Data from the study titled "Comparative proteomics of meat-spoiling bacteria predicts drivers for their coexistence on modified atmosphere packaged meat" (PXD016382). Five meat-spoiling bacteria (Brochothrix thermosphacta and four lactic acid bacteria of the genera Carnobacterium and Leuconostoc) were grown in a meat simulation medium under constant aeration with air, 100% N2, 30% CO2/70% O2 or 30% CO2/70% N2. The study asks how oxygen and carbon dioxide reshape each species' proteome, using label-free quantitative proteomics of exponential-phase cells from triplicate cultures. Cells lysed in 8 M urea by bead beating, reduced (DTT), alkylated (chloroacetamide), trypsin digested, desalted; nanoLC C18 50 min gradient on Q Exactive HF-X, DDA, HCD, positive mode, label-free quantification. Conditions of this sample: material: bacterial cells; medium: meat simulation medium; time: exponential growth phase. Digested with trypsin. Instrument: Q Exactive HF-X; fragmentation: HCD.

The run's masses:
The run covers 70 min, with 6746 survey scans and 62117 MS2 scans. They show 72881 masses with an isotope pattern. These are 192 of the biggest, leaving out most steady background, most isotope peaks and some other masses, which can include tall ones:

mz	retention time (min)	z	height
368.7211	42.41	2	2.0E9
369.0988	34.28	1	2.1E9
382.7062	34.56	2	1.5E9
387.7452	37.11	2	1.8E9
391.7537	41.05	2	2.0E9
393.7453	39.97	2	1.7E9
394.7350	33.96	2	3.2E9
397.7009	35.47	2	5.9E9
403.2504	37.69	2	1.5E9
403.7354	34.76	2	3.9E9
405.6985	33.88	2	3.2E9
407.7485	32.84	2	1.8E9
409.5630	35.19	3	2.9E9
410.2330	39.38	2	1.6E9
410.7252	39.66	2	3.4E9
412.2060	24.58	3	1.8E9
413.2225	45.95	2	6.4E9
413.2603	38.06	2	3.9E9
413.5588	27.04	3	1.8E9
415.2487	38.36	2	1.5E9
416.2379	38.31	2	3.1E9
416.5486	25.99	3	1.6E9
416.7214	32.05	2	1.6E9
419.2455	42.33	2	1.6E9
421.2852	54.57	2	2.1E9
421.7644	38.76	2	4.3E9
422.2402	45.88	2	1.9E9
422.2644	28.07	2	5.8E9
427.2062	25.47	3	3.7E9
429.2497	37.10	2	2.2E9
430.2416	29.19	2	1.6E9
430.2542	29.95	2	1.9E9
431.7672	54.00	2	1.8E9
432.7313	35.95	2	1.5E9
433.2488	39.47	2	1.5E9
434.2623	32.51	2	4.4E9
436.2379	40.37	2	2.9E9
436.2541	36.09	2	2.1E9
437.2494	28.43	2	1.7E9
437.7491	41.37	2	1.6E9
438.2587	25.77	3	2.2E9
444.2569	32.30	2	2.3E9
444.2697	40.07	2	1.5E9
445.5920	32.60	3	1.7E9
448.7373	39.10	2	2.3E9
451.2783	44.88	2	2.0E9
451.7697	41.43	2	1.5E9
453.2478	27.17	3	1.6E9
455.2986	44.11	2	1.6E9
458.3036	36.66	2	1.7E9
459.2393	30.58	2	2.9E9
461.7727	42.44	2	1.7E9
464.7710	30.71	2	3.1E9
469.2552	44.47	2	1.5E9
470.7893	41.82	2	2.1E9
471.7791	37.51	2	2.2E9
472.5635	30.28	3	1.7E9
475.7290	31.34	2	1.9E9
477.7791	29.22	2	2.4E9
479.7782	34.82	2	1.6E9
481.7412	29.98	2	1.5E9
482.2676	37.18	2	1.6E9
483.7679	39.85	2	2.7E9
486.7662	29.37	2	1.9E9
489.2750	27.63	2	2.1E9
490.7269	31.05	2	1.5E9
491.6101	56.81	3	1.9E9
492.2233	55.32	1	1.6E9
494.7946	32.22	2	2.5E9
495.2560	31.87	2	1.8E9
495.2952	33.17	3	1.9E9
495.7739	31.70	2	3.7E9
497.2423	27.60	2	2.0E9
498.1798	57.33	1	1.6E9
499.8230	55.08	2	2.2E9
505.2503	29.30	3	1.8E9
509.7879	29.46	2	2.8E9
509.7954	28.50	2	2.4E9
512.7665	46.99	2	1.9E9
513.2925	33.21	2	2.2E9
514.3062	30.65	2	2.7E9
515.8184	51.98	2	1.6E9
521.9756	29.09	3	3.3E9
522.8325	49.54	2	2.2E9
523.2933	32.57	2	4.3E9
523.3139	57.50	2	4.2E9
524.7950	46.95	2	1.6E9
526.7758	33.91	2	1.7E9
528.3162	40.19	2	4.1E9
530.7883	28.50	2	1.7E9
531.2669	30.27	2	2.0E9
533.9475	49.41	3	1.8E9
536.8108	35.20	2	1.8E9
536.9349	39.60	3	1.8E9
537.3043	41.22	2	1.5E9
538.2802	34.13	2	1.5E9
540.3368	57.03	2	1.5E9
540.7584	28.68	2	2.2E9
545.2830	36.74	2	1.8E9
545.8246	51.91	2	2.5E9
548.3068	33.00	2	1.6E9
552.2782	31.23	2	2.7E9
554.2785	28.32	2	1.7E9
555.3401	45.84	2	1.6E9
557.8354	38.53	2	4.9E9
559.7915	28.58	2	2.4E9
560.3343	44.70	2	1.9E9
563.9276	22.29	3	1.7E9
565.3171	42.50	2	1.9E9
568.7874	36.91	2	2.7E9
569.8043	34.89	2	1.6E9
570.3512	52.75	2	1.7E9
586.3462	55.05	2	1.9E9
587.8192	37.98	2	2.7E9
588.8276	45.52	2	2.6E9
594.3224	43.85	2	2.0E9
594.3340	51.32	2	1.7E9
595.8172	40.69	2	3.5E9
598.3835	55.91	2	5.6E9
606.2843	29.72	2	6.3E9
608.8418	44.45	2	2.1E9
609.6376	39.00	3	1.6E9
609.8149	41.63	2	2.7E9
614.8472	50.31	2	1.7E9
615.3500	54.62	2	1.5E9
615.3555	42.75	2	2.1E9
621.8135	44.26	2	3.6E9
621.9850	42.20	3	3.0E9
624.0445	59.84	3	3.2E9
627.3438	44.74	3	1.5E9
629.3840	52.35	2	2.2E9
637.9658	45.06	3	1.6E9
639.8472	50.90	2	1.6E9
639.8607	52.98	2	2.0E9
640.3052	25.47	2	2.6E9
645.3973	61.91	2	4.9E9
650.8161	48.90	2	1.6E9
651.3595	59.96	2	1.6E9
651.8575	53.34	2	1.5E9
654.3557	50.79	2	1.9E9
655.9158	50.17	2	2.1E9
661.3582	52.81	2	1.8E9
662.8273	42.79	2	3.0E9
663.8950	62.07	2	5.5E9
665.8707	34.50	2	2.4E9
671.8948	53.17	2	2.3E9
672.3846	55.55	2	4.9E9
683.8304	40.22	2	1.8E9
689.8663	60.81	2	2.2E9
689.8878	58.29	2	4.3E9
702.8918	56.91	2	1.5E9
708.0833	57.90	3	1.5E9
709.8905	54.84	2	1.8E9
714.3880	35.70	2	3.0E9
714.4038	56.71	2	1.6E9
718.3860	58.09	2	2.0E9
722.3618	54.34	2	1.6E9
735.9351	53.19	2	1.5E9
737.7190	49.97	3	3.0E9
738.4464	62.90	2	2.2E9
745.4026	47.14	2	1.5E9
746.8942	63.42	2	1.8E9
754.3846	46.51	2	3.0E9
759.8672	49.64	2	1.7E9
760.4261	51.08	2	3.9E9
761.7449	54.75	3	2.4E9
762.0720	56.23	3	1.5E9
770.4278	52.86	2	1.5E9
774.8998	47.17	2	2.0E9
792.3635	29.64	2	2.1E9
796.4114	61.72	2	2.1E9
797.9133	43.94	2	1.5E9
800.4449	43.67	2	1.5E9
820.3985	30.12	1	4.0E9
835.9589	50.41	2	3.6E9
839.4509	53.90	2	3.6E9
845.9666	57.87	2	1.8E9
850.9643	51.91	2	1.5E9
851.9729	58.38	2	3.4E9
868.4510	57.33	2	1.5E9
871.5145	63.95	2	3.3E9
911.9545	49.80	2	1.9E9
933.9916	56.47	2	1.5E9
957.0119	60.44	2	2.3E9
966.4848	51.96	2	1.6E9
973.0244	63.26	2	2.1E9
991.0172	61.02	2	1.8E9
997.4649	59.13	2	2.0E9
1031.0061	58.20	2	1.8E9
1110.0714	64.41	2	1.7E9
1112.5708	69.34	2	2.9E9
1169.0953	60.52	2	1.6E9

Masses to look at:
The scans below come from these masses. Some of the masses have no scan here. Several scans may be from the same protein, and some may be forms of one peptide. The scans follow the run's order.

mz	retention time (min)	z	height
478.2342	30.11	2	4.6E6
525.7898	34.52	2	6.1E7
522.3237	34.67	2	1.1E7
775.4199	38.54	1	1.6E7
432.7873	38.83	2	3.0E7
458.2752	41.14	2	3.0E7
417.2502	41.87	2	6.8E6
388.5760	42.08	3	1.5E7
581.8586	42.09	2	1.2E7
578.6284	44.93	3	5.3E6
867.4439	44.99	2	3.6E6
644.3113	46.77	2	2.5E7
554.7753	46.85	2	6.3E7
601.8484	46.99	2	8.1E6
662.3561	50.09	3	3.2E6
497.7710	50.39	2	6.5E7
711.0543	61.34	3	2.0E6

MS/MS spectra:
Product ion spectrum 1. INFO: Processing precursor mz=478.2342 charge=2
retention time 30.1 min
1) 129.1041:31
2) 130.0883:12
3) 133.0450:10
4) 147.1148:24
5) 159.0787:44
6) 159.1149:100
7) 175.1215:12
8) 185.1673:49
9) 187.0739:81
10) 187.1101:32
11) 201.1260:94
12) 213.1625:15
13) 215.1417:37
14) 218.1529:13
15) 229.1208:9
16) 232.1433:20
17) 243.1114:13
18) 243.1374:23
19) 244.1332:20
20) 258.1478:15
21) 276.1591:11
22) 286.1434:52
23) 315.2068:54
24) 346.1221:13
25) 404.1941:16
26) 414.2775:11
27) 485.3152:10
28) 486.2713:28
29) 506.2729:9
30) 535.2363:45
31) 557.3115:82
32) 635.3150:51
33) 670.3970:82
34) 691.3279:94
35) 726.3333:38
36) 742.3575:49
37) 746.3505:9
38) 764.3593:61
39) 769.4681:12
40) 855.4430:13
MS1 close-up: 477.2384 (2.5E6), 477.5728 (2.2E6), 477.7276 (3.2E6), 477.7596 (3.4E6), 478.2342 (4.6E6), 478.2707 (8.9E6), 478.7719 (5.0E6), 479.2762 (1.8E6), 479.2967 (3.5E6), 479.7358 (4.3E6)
Assigned peaks: no assignments
Candidate: no confident match

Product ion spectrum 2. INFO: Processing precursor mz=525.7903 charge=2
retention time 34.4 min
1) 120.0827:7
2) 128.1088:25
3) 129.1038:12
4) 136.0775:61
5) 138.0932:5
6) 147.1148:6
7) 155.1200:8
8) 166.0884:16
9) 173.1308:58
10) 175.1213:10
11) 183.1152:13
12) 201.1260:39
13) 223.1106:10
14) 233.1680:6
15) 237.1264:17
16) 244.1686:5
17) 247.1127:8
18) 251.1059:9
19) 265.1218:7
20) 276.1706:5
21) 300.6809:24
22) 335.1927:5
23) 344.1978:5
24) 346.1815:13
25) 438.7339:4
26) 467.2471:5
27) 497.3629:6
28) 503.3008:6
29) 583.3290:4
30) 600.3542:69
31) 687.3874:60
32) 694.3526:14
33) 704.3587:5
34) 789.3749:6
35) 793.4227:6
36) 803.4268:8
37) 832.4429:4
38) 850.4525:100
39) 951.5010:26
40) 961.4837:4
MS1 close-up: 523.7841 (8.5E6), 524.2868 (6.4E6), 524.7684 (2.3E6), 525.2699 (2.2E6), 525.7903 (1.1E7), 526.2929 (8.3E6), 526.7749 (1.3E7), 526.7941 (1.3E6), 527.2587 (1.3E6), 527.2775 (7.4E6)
Assigned peaks: 136.08 is imm Y | 173.13 is a2+ | 175.12 is y1+ | 183.12 is b2-H2O+ | 201.13 is b2+ | 223.11 is internal YS-CO | 237.13 is internal TY-CO | 247.11 is internal TY-H2O | 251.11 is internal YS | 265.12 is internal TY | 276.17 is y2+ | 300.68 is y5++ | 335.19 is y6-H2O++ | 344.20 is y6++ | 346.18 is b3-H2O+ | 467.25 is y8-H2O++ | 503.30 is y4+ | 583.33 is y5-NH3+ | 600.35 is y5+ | 687.39 is y6+ | 832.44 is y7-H2O+ | 850.45 is y7+ | 951.50 is y8+
Candidate: VTYSPNITR
Estimated confidence: very strong, 99%
Source protein: Methionyl-tRNA formyltransferase (fmt, A0A5F0MC97)

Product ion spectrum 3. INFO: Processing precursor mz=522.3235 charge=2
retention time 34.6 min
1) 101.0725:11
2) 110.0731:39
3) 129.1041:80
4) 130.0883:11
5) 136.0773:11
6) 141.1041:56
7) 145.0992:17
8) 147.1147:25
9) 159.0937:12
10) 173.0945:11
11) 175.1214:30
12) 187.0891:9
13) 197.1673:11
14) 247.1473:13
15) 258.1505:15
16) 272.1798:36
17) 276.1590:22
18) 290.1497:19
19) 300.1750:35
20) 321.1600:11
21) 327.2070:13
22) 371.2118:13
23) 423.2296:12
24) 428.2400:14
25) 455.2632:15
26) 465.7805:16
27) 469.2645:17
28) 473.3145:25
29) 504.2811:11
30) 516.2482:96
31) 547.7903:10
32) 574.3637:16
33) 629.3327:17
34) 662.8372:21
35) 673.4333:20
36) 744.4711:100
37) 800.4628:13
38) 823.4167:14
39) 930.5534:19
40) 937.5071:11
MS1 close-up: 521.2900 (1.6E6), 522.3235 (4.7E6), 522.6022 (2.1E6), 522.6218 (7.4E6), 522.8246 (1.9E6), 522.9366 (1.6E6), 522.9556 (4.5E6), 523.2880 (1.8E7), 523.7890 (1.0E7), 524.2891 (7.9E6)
Assigned peaks: 129.10 is y1-H2O+ | 130.09 is y1-NH3+ | 147.11 is y1+ | 159.09 is imm W | 272.18 is a2+ | 300.18 is b2+ | 327.21 is internal PTK | 371.21 is b3+ | 465.78 is y8++ | 473.31 is y4+ | 574.36 is y5+ | 673.43 is y6+ | 744.47 is y7+ | 930.55 is y8+
Candidate: IWAVTPTKK
Estimated confidence: very strong, 99%
Source protein: Methionyl-tRNA formyltransferase (fmt, A0A5F0MC97)
Probably co-isolated: KITETGLGHIPEDR/3 at m/z 522.62, with 175.12 is y1+ | 290.15 is y2+ | 516.25 is y4+ | 629.33 is y5+ | 800.46 is b8+ | 823.42 is y7+

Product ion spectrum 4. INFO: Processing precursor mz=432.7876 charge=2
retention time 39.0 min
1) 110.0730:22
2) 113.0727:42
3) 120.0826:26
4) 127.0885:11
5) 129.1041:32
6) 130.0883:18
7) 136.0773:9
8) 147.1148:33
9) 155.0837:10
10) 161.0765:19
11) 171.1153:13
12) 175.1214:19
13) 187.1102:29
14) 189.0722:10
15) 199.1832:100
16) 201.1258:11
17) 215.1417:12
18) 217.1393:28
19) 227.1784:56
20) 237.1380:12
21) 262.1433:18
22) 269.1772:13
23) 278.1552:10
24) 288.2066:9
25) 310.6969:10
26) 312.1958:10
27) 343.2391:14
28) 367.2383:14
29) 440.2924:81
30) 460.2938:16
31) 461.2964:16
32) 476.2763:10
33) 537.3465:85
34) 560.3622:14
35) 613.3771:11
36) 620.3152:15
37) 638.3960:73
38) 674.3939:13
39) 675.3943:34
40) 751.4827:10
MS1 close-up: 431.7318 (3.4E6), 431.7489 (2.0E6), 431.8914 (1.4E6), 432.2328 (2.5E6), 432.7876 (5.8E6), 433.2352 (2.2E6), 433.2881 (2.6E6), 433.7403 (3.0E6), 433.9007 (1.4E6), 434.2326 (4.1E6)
Assigned peaks: 129.10 is y1-H2O+ | 130.09 is y1-NH3+ | 147.11 is y1+ | 199.18 is a2+ | 215.14 is internal LT | 227.18 is b2+ | 269.18 is y5++ | 310.70 is y6-H2O++ | 312.20 is internal LTP | 343.24 is y3+ | 367.24 is y7-H2O++ | 440.29 is y4+ | 537.35 is y5+ | 638.40 is y6+ | 751.48 is y7+
Candidate: ILTPPPVK
Estimated confidence: very strong, 99%
Source protein: Methionyl-tRNA formyltransferase (fmt, A0A5F0MC97)

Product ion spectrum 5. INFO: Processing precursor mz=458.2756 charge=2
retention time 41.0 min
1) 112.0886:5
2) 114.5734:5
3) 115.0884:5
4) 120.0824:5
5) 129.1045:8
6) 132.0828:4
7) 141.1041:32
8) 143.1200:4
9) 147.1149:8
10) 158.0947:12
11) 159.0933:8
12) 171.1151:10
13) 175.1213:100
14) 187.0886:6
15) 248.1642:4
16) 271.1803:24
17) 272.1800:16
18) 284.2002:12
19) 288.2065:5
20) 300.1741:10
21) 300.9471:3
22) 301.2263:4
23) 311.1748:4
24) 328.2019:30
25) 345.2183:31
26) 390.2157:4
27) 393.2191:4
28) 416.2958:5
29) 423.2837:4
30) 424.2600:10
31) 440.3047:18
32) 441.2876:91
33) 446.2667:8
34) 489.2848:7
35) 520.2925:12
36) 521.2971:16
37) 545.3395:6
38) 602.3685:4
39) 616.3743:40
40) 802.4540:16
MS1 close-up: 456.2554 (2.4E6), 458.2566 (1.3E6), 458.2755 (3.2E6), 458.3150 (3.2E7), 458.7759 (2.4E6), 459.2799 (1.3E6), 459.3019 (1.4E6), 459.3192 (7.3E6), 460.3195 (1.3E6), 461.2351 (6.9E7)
Compared with scan 3, this peptide measures about 128.10 Da lighter. Shared peaks include that scan's b2+ and y1+. Moved by the same mass: that scan's y4+ to 345.22 (y3+ here), y5+ to 446.27 (y4+ here), y6+ to 545.34 (y5+ here), y7+ to 616.37 (y6+ here), y8+ to 802.45 (y7+ here).
Assigned peaks: 129.10 is y1-H2O+ | 147.11 is y1+ | 159.09 is imm W | 248.16 is y2+ | 272.18 is a2+ | 300.17 is b2+ | 345.22 is y3+ | 393.22 is y7-NH3++ | 446.27 is y4+ | 545.34 is y5+ | 616.37 is y6+ | 802.45 is y7+
Candidate: IWAVTPTK
Estimated confidence: very strong, 99%
Source protein: Methionyl-tRNA formyltransferase (fmt, A0A5F0MC97)

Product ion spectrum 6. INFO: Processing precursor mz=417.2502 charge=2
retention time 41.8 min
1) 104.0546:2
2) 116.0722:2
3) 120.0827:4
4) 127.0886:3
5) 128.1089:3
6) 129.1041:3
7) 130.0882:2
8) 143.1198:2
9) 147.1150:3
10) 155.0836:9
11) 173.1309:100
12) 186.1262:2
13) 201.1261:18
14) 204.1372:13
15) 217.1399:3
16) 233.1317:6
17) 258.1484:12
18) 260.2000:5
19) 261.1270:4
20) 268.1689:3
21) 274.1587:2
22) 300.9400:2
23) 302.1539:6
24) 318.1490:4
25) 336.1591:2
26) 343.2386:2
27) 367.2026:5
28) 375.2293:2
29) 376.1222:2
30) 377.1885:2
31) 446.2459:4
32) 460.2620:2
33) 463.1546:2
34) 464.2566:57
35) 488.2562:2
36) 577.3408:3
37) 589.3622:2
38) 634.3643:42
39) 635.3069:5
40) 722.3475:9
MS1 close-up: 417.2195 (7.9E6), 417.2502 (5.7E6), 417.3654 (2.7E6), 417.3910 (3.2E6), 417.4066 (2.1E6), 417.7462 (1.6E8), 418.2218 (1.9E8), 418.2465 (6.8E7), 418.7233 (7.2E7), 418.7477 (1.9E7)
Assigned peaks: 104.05 is imm M | 130.09 is y1-NH3+ | 147.12 is y1+ | 217.14 is a2+ | 258.15 is y2-H2O+ | 375.23 is y3+ | 589.36 is y5+
Candidate: MLLTVEK
Estimated confidence: strong, 90%
Source protein: Polar amino acid ABC transporter ATP-binding protein (CKN69_11550, A0A7Z8G424)

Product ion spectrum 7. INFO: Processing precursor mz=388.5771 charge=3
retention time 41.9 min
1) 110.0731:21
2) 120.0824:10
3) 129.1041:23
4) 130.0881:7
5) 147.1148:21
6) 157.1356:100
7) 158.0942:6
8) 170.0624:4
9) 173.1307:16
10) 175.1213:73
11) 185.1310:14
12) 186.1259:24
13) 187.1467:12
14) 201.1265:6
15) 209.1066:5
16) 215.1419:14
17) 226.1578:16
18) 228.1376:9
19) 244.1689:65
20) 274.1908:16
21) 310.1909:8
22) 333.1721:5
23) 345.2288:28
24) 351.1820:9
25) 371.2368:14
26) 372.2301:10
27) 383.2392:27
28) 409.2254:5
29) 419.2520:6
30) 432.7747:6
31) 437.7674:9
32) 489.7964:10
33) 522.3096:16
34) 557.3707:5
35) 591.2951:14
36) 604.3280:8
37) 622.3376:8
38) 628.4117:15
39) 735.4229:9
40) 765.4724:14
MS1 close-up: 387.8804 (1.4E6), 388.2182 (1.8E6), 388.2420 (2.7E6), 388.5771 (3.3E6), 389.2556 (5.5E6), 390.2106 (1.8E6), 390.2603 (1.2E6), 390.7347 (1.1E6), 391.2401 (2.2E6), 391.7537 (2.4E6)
Assigned peaks: 110.07 is imm H | 129.10 is y1-H2O+ | 130.09 is y1-NH3+ | 147.11 is y1+ | 157.14 is a2+ | 173.13 is internal SL-CO | 185.13 is b2+ | 201.13 is internal SL | 209.11 is internal HA | 226.16 is y2-H2O+ | 228.14 is internal IN | 244.17 is y2+ | 351.18 is internal NVH | 383.24 is y7++ | 409.23 is internal HASL | 432.77 is y8++ | 489.80 is y9++ | 557.37 is y5+ | 628.41 is y6+ | 765.47 is y7+
Candidate: AINVHASLLPK isolated at M+1
Estimated confidence: very strong, 99%
Source protein: Methionyl-tRNA formyltransferase (fmt, A0A5F0MC97)

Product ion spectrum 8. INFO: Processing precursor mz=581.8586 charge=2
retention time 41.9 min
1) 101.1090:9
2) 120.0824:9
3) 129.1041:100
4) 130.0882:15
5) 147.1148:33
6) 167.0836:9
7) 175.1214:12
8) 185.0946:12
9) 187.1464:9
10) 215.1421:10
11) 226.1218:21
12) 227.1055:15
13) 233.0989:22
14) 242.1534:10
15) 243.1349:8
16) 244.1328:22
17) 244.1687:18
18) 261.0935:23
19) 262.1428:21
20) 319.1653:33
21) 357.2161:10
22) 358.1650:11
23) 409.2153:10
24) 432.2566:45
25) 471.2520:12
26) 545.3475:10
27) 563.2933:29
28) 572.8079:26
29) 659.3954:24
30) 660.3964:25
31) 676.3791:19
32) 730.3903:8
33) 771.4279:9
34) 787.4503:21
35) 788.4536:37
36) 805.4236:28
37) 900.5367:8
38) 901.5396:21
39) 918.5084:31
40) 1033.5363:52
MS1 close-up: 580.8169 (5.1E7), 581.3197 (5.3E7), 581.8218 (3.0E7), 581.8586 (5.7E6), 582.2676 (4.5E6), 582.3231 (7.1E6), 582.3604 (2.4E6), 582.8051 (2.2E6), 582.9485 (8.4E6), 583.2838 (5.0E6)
Assigned peaks: 130.09 is y1-NH3+ | 147.11 is y1+ | 244.17 is y2+ | 788.45 is b8-H2O+ | 901.54 is b9-H2O+
Candidate: AINVHASLLPK
Estimated confidence: weak, 60%
Other candidates: something unlisted (weak, 40%)
Source protein: Methionyl-tRNA formyltransferase (fmt, A0A5F0MC97), if the peptide is right

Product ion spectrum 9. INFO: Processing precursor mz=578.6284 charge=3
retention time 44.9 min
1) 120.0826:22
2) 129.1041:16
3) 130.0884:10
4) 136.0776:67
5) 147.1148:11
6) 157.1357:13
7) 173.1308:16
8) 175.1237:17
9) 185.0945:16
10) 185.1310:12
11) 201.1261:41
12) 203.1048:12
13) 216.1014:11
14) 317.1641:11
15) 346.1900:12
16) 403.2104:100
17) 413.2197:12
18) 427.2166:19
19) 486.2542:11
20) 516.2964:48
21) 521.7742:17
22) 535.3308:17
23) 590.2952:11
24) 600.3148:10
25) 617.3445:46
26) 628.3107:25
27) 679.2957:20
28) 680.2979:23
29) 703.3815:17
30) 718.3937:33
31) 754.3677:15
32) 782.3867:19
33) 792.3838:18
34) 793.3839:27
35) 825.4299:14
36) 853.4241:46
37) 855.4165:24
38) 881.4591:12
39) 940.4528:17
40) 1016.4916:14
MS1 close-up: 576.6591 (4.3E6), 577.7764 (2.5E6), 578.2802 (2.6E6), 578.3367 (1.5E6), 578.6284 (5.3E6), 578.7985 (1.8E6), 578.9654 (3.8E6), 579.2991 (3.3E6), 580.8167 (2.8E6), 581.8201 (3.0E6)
Assigned peaks: 136.08 is imm Y | 175.12 is y1+ | 185.09 is internal TT-H2O | 203.10 is internal TT | 346.19 is y3+ | 403.21 is y4+ | 427.22 is b8++ | 516.30 is y5+ | 600.31 is y6-NH3+ | 617.34 is y6+ | 628.31 is b5+ | 718.39 is y7+ | 782.39 is b7+ | 825.43 is a8+ | 853.42 is b8+ | 881.46 is y8+ | 1016.49 is b9+
Candidate: GMRPWPGAYTTLGGNR
Estimated confidence: very strong, 99%
Source protein: Methionyl-tRNA formyltransferase (fmt, A0A5F0MC97)

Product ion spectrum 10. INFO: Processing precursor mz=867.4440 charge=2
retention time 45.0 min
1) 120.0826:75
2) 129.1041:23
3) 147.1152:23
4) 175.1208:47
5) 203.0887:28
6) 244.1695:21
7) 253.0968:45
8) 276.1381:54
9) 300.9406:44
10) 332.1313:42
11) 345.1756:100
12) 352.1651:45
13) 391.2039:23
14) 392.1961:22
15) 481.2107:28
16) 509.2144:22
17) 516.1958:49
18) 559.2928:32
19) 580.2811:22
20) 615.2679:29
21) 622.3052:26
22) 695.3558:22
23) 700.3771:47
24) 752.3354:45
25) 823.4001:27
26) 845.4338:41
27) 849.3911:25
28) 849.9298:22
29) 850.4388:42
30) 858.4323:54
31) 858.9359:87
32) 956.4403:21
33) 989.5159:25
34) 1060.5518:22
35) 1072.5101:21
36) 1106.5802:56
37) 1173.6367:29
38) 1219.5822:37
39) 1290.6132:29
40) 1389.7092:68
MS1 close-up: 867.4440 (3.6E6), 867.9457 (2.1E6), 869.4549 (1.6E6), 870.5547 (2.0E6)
Assigned peaks: 175.12 is y1+ | 345.18 is b3+ | 695.36 is y13++ | 700.38 is y7-H2O+ | 858.43 is parent-H2O++ | 858.94 is parent-NH3++ | 1106.58 is y11+ | 1389.71 is y13+
Candidate: GMRPWPGAYTTLGGNR
Estimated confidence: weak, 60%
Other candidates: something unlisted (weak, 40%)
Source protein: Methionyl-tRNA formyltransferase (fmt, A0A5F0MC97), if the peptide is right

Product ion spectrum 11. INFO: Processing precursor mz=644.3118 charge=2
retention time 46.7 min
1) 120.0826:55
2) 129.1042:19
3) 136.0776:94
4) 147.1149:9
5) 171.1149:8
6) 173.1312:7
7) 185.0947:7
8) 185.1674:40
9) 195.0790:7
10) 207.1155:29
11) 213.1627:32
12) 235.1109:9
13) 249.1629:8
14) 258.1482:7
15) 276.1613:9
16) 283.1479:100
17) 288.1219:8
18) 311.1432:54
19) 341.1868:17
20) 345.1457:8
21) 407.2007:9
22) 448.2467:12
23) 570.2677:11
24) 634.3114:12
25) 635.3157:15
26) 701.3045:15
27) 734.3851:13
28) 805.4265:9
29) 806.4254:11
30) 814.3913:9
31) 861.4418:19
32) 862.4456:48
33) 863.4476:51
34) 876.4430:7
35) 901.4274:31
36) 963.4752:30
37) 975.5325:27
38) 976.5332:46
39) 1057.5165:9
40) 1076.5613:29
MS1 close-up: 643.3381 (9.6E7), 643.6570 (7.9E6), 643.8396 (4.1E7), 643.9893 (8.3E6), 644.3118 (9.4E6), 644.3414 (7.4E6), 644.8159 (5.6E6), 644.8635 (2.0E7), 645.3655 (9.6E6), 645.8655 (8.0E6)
Assigned peaks: 129.10 is y1-H2O+ | 136.08 is imm Y | 147.11 is y1+ | 258.15 is y2-H2O+ | 276.16 is y2+ | 288.12 is b3+ | 407.20 is y3+ | 570.27 is y4+ | 701.30 is y5+ | 814.39 is y6+ | 901.43 is y7+ | 1057.52 is y9+
Candidate: ETGVSIMYMEK
Estimated confidence: very strong, 99%
Source protein: Methionyl-tRNA formyltransferase (fmt, A0A5F0MC97)

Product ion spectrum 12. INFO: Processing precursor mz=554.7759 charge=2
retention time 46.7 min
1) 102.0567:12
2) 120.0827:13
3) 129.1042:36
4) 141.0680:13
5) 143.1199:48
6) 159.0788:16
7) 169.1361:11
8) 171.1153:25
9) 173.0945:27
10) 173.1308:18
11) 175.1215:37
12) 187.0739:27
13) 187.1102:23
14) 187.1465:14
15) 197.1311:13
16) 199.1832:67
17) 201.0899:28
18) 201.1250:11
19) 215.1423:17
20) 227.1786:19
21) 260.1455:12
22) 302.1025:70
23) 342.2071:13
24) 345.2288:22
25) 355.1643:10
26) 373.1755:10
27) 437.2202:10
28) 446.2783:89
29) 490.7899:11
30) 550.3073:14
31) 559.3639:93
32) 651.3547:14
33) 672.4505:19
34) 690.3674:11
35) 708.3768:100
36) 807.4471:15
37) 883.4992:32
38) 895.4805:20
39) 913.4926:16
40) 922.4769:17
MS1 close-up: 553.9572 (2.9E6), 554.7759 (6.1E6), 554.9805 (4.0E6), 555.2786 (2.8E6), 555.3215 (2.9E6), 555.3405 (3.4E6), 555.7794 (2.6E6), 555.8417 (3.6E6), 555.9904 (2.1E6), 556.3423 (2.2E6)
Assigned peaks: 120.08 is imm F | 159.08 is a2+ | 175.12 is y1+ | 187.07 is b2+ | 302.10 is b3+ | 373.18 is internal DVGT | 437.22 is y3+ | 550.31 is y4+ | 651.35 is y5+ | 690.37 is y6-H2O+ | 708.38 is y6+ | 807.45 is y7+ | 922.48 is y8+
Candidate: ADDVGTLFDR
Estimated confidence: very strong, 99%
Source protein: Methionyl-tRNA formyltransferase (fmt, A0A5F0MC97)

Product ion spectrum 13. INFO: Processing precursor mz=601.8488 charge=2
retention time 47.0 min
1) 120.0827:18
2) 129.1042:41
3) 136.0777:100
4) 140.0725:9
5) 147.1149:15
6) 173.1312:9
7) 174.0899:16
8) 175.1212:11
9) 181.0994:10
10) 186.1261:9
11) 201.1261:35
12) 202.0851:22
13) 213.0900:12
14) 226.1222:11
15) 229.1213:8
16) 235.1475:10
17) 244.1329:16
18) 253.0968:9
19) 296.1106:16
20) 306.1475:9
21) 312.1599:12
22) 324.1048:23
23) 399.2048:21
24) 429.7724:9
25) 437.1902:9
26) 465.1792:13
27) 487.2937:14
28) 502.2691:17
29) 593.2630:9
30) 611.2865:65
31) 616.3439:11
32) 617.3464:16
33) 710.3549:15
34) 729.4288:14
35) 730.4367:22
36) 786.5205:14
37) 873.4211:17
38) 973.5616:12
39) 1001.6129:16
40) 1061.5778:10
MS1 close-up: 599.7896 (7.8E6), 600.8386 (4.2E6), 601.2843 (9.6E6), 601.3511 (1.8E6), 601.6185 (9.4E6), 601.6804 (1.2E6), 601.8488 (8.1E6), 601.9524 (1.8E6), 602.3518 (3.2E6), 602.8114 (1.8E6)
Assigned peaks: 147.11 is y1+ | 174.09 is a2+ | 202.09 is b2+ | 786.52 is y8+ | 1001.61 is y11+
Candidate: NSGGTGLGLSIVK
Estimated confidence: strong, 90%
Source protein: histidine kinase (MX635_08095, A0AAW8RBA9)

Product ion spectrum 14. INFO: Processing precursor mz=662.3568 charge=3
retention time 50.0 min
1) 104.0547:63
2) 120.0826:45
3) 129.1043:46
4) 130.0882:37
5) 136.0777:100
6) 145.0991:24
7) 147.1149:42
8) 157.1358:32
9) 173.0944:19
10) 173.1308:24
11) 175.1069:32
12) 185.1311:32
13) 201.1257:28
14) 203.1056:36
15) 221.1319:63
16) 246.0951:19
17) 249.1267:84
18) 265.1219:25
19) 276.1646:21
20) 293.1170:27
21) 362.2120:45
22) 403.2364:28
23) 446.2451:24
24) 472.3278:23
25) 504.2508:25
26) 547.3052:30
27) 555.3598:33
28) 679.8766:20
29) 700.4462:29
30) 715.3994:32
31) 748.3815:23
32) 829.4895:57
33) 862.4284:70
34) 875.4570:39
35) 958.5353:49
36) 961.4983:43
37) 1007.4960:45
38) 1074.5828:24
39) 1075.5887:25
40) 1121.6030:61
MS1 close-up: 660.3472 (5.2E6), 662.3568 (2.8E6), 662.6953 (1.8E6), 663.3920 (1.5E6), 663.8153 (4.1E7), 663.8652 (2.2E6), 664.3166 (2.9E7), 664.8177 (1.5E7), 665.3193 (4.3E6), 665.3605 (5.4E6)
Assigned peaks: no assignments
Candidate: unassigned

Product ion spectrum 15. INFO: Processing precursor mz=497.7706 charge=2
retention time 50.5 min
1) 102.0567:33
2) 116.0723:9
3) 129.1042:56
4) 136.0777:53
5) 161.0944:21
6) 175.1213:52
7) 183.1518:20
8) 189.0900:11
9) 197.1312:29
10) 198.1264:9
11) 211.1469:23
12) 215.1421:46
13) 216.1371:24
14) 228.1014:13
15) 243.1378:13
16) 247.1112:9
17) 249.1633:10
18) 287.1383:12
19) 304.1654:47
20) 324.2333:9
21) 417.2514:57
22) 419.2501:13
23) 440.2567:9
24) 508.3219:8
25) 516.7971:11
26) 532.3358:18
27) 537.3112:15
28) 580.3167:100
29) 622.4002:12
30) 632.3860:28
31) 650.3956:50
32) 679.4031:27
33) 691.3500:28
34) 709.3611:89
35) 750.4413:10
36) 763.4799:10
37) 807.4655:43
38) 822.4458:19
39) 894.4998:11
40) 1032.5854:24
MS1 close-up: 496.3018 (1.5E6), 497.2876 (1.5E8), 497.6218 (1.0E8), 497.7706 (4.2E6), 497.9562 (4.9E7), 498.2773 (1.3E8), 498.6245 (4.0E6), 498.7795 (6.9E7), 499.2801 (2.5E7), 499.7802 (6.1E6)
Assigned peaks: 136.08 is imm Y | 175.12 is y1+
Candidate: LSVEDYLR
Estimated confidence: weak, 60%
Other candidates: something unlisted (weak, 40%)
Source protein: Methionyl-tRNA formyltransferase (fmt, A0A5F0MC97), if the peptide is right

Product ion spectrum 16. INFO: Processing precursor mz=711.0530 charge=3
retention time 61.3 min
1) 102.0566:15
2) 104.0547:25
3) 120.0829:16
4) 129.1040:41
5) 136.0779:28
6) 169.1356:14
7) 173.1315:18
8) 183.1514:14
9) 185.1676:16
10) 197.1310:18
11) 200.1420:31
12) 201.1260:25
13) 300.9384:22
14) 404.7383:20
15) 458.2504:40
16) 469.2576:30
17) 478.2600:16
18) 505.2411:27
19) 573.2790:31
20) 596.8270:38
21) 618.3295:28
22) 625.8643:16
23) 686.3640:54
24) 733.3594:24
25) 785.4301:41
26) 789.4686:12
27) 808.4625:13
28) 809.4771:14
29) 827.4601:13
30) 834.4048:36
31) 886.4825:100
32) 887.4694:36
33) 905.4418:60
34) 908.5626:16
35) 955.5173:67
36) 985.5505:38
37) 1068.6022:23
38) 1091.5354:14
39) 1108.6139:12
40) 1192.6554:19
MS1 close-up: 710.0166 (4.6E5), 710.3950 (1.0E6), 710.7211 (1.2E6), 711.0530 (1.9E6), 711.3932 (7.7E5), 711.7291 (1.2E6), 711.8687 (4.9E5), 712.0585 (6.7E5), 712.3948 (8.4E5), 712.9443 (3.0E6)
Assigned peaks: 102.06 is imm E | 104.05 is imm M | 185.17 is a2+ | 505.24 is y4+ | 618.33 is y5+ | 733.36 is y6+ | 809.48 is b7+ | 834.40 is y7+ | 905.44 is y8+ | 908.56 is b8+ | 1091.54 is y10+ | 1108.61 is b10-H2O+
Candidate: IVKPIEEVMSVATDLSENR isolated at M+1
Estimated confidence: strong, 90%
Source protein: histidine kinase (MX635_08095, A0AAW8RBA9)

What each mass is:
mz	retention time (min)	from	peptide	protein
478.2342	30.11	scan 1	unlabelled	-
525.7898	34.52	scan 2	VTYSPNITR	fmt
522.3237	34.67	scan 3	IWAVTPTKK	fmt
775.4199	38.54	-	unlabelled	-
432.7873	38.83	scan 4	ILTPPPVK	fmt
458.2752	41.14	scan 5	IWAVTPTK	fmt
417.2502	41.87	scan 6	MLLTVEK	Polar amino acid ABC transporter ATP-binding protein (A0A7Z8G424)
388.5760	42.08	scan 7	AINVHASLLPK isolated at M+1	fmt
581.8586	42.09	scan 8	AINVHASLLPK (uncertain)	fmt, if the peptide is right
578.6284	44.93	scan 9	GMRPWPGAYTTLGGNR	fmt
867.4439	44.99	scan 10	GMRPWPGAYTTLGGNR (uncertain)	fmt, if the peptide is right
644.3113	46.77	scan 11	ETGVSIMYMEK	fmt
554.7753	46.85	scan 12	ADDVGTLFDR	fmt
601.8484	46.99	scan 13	NSGGTGLGLSIVK	histidine kinase (A0AAW8RBA9)
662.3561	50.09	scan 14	unlabelled	-
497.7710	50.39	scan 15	LSVEDYLR (uncertain)	fmt, if the peptide is right
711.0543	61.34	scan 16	IVKPIEEVMSVATDLSENR isolated at M+1	histidine kinase (A0AAW8RBA9)

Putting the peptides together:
- Scans 2, 3, 4, 5, 7, 9, 11 and 12: 8 peptides of Methionyl-tRNA formyltransferase (fmt, A0A5F0MC97). These scans cover residues 43-50, 104-114, 131-141, 159-168, 199-207, 227-242 and 245-253 of its 316 residues. Scans 8, 10 and 15 may belong here too.
- Scans 13 and 16: 2 peptides of histidine kinase (MX635_08095, A0AAW8RBA9). These scans cover residues 195-213 and 549-561 of its 591 residues.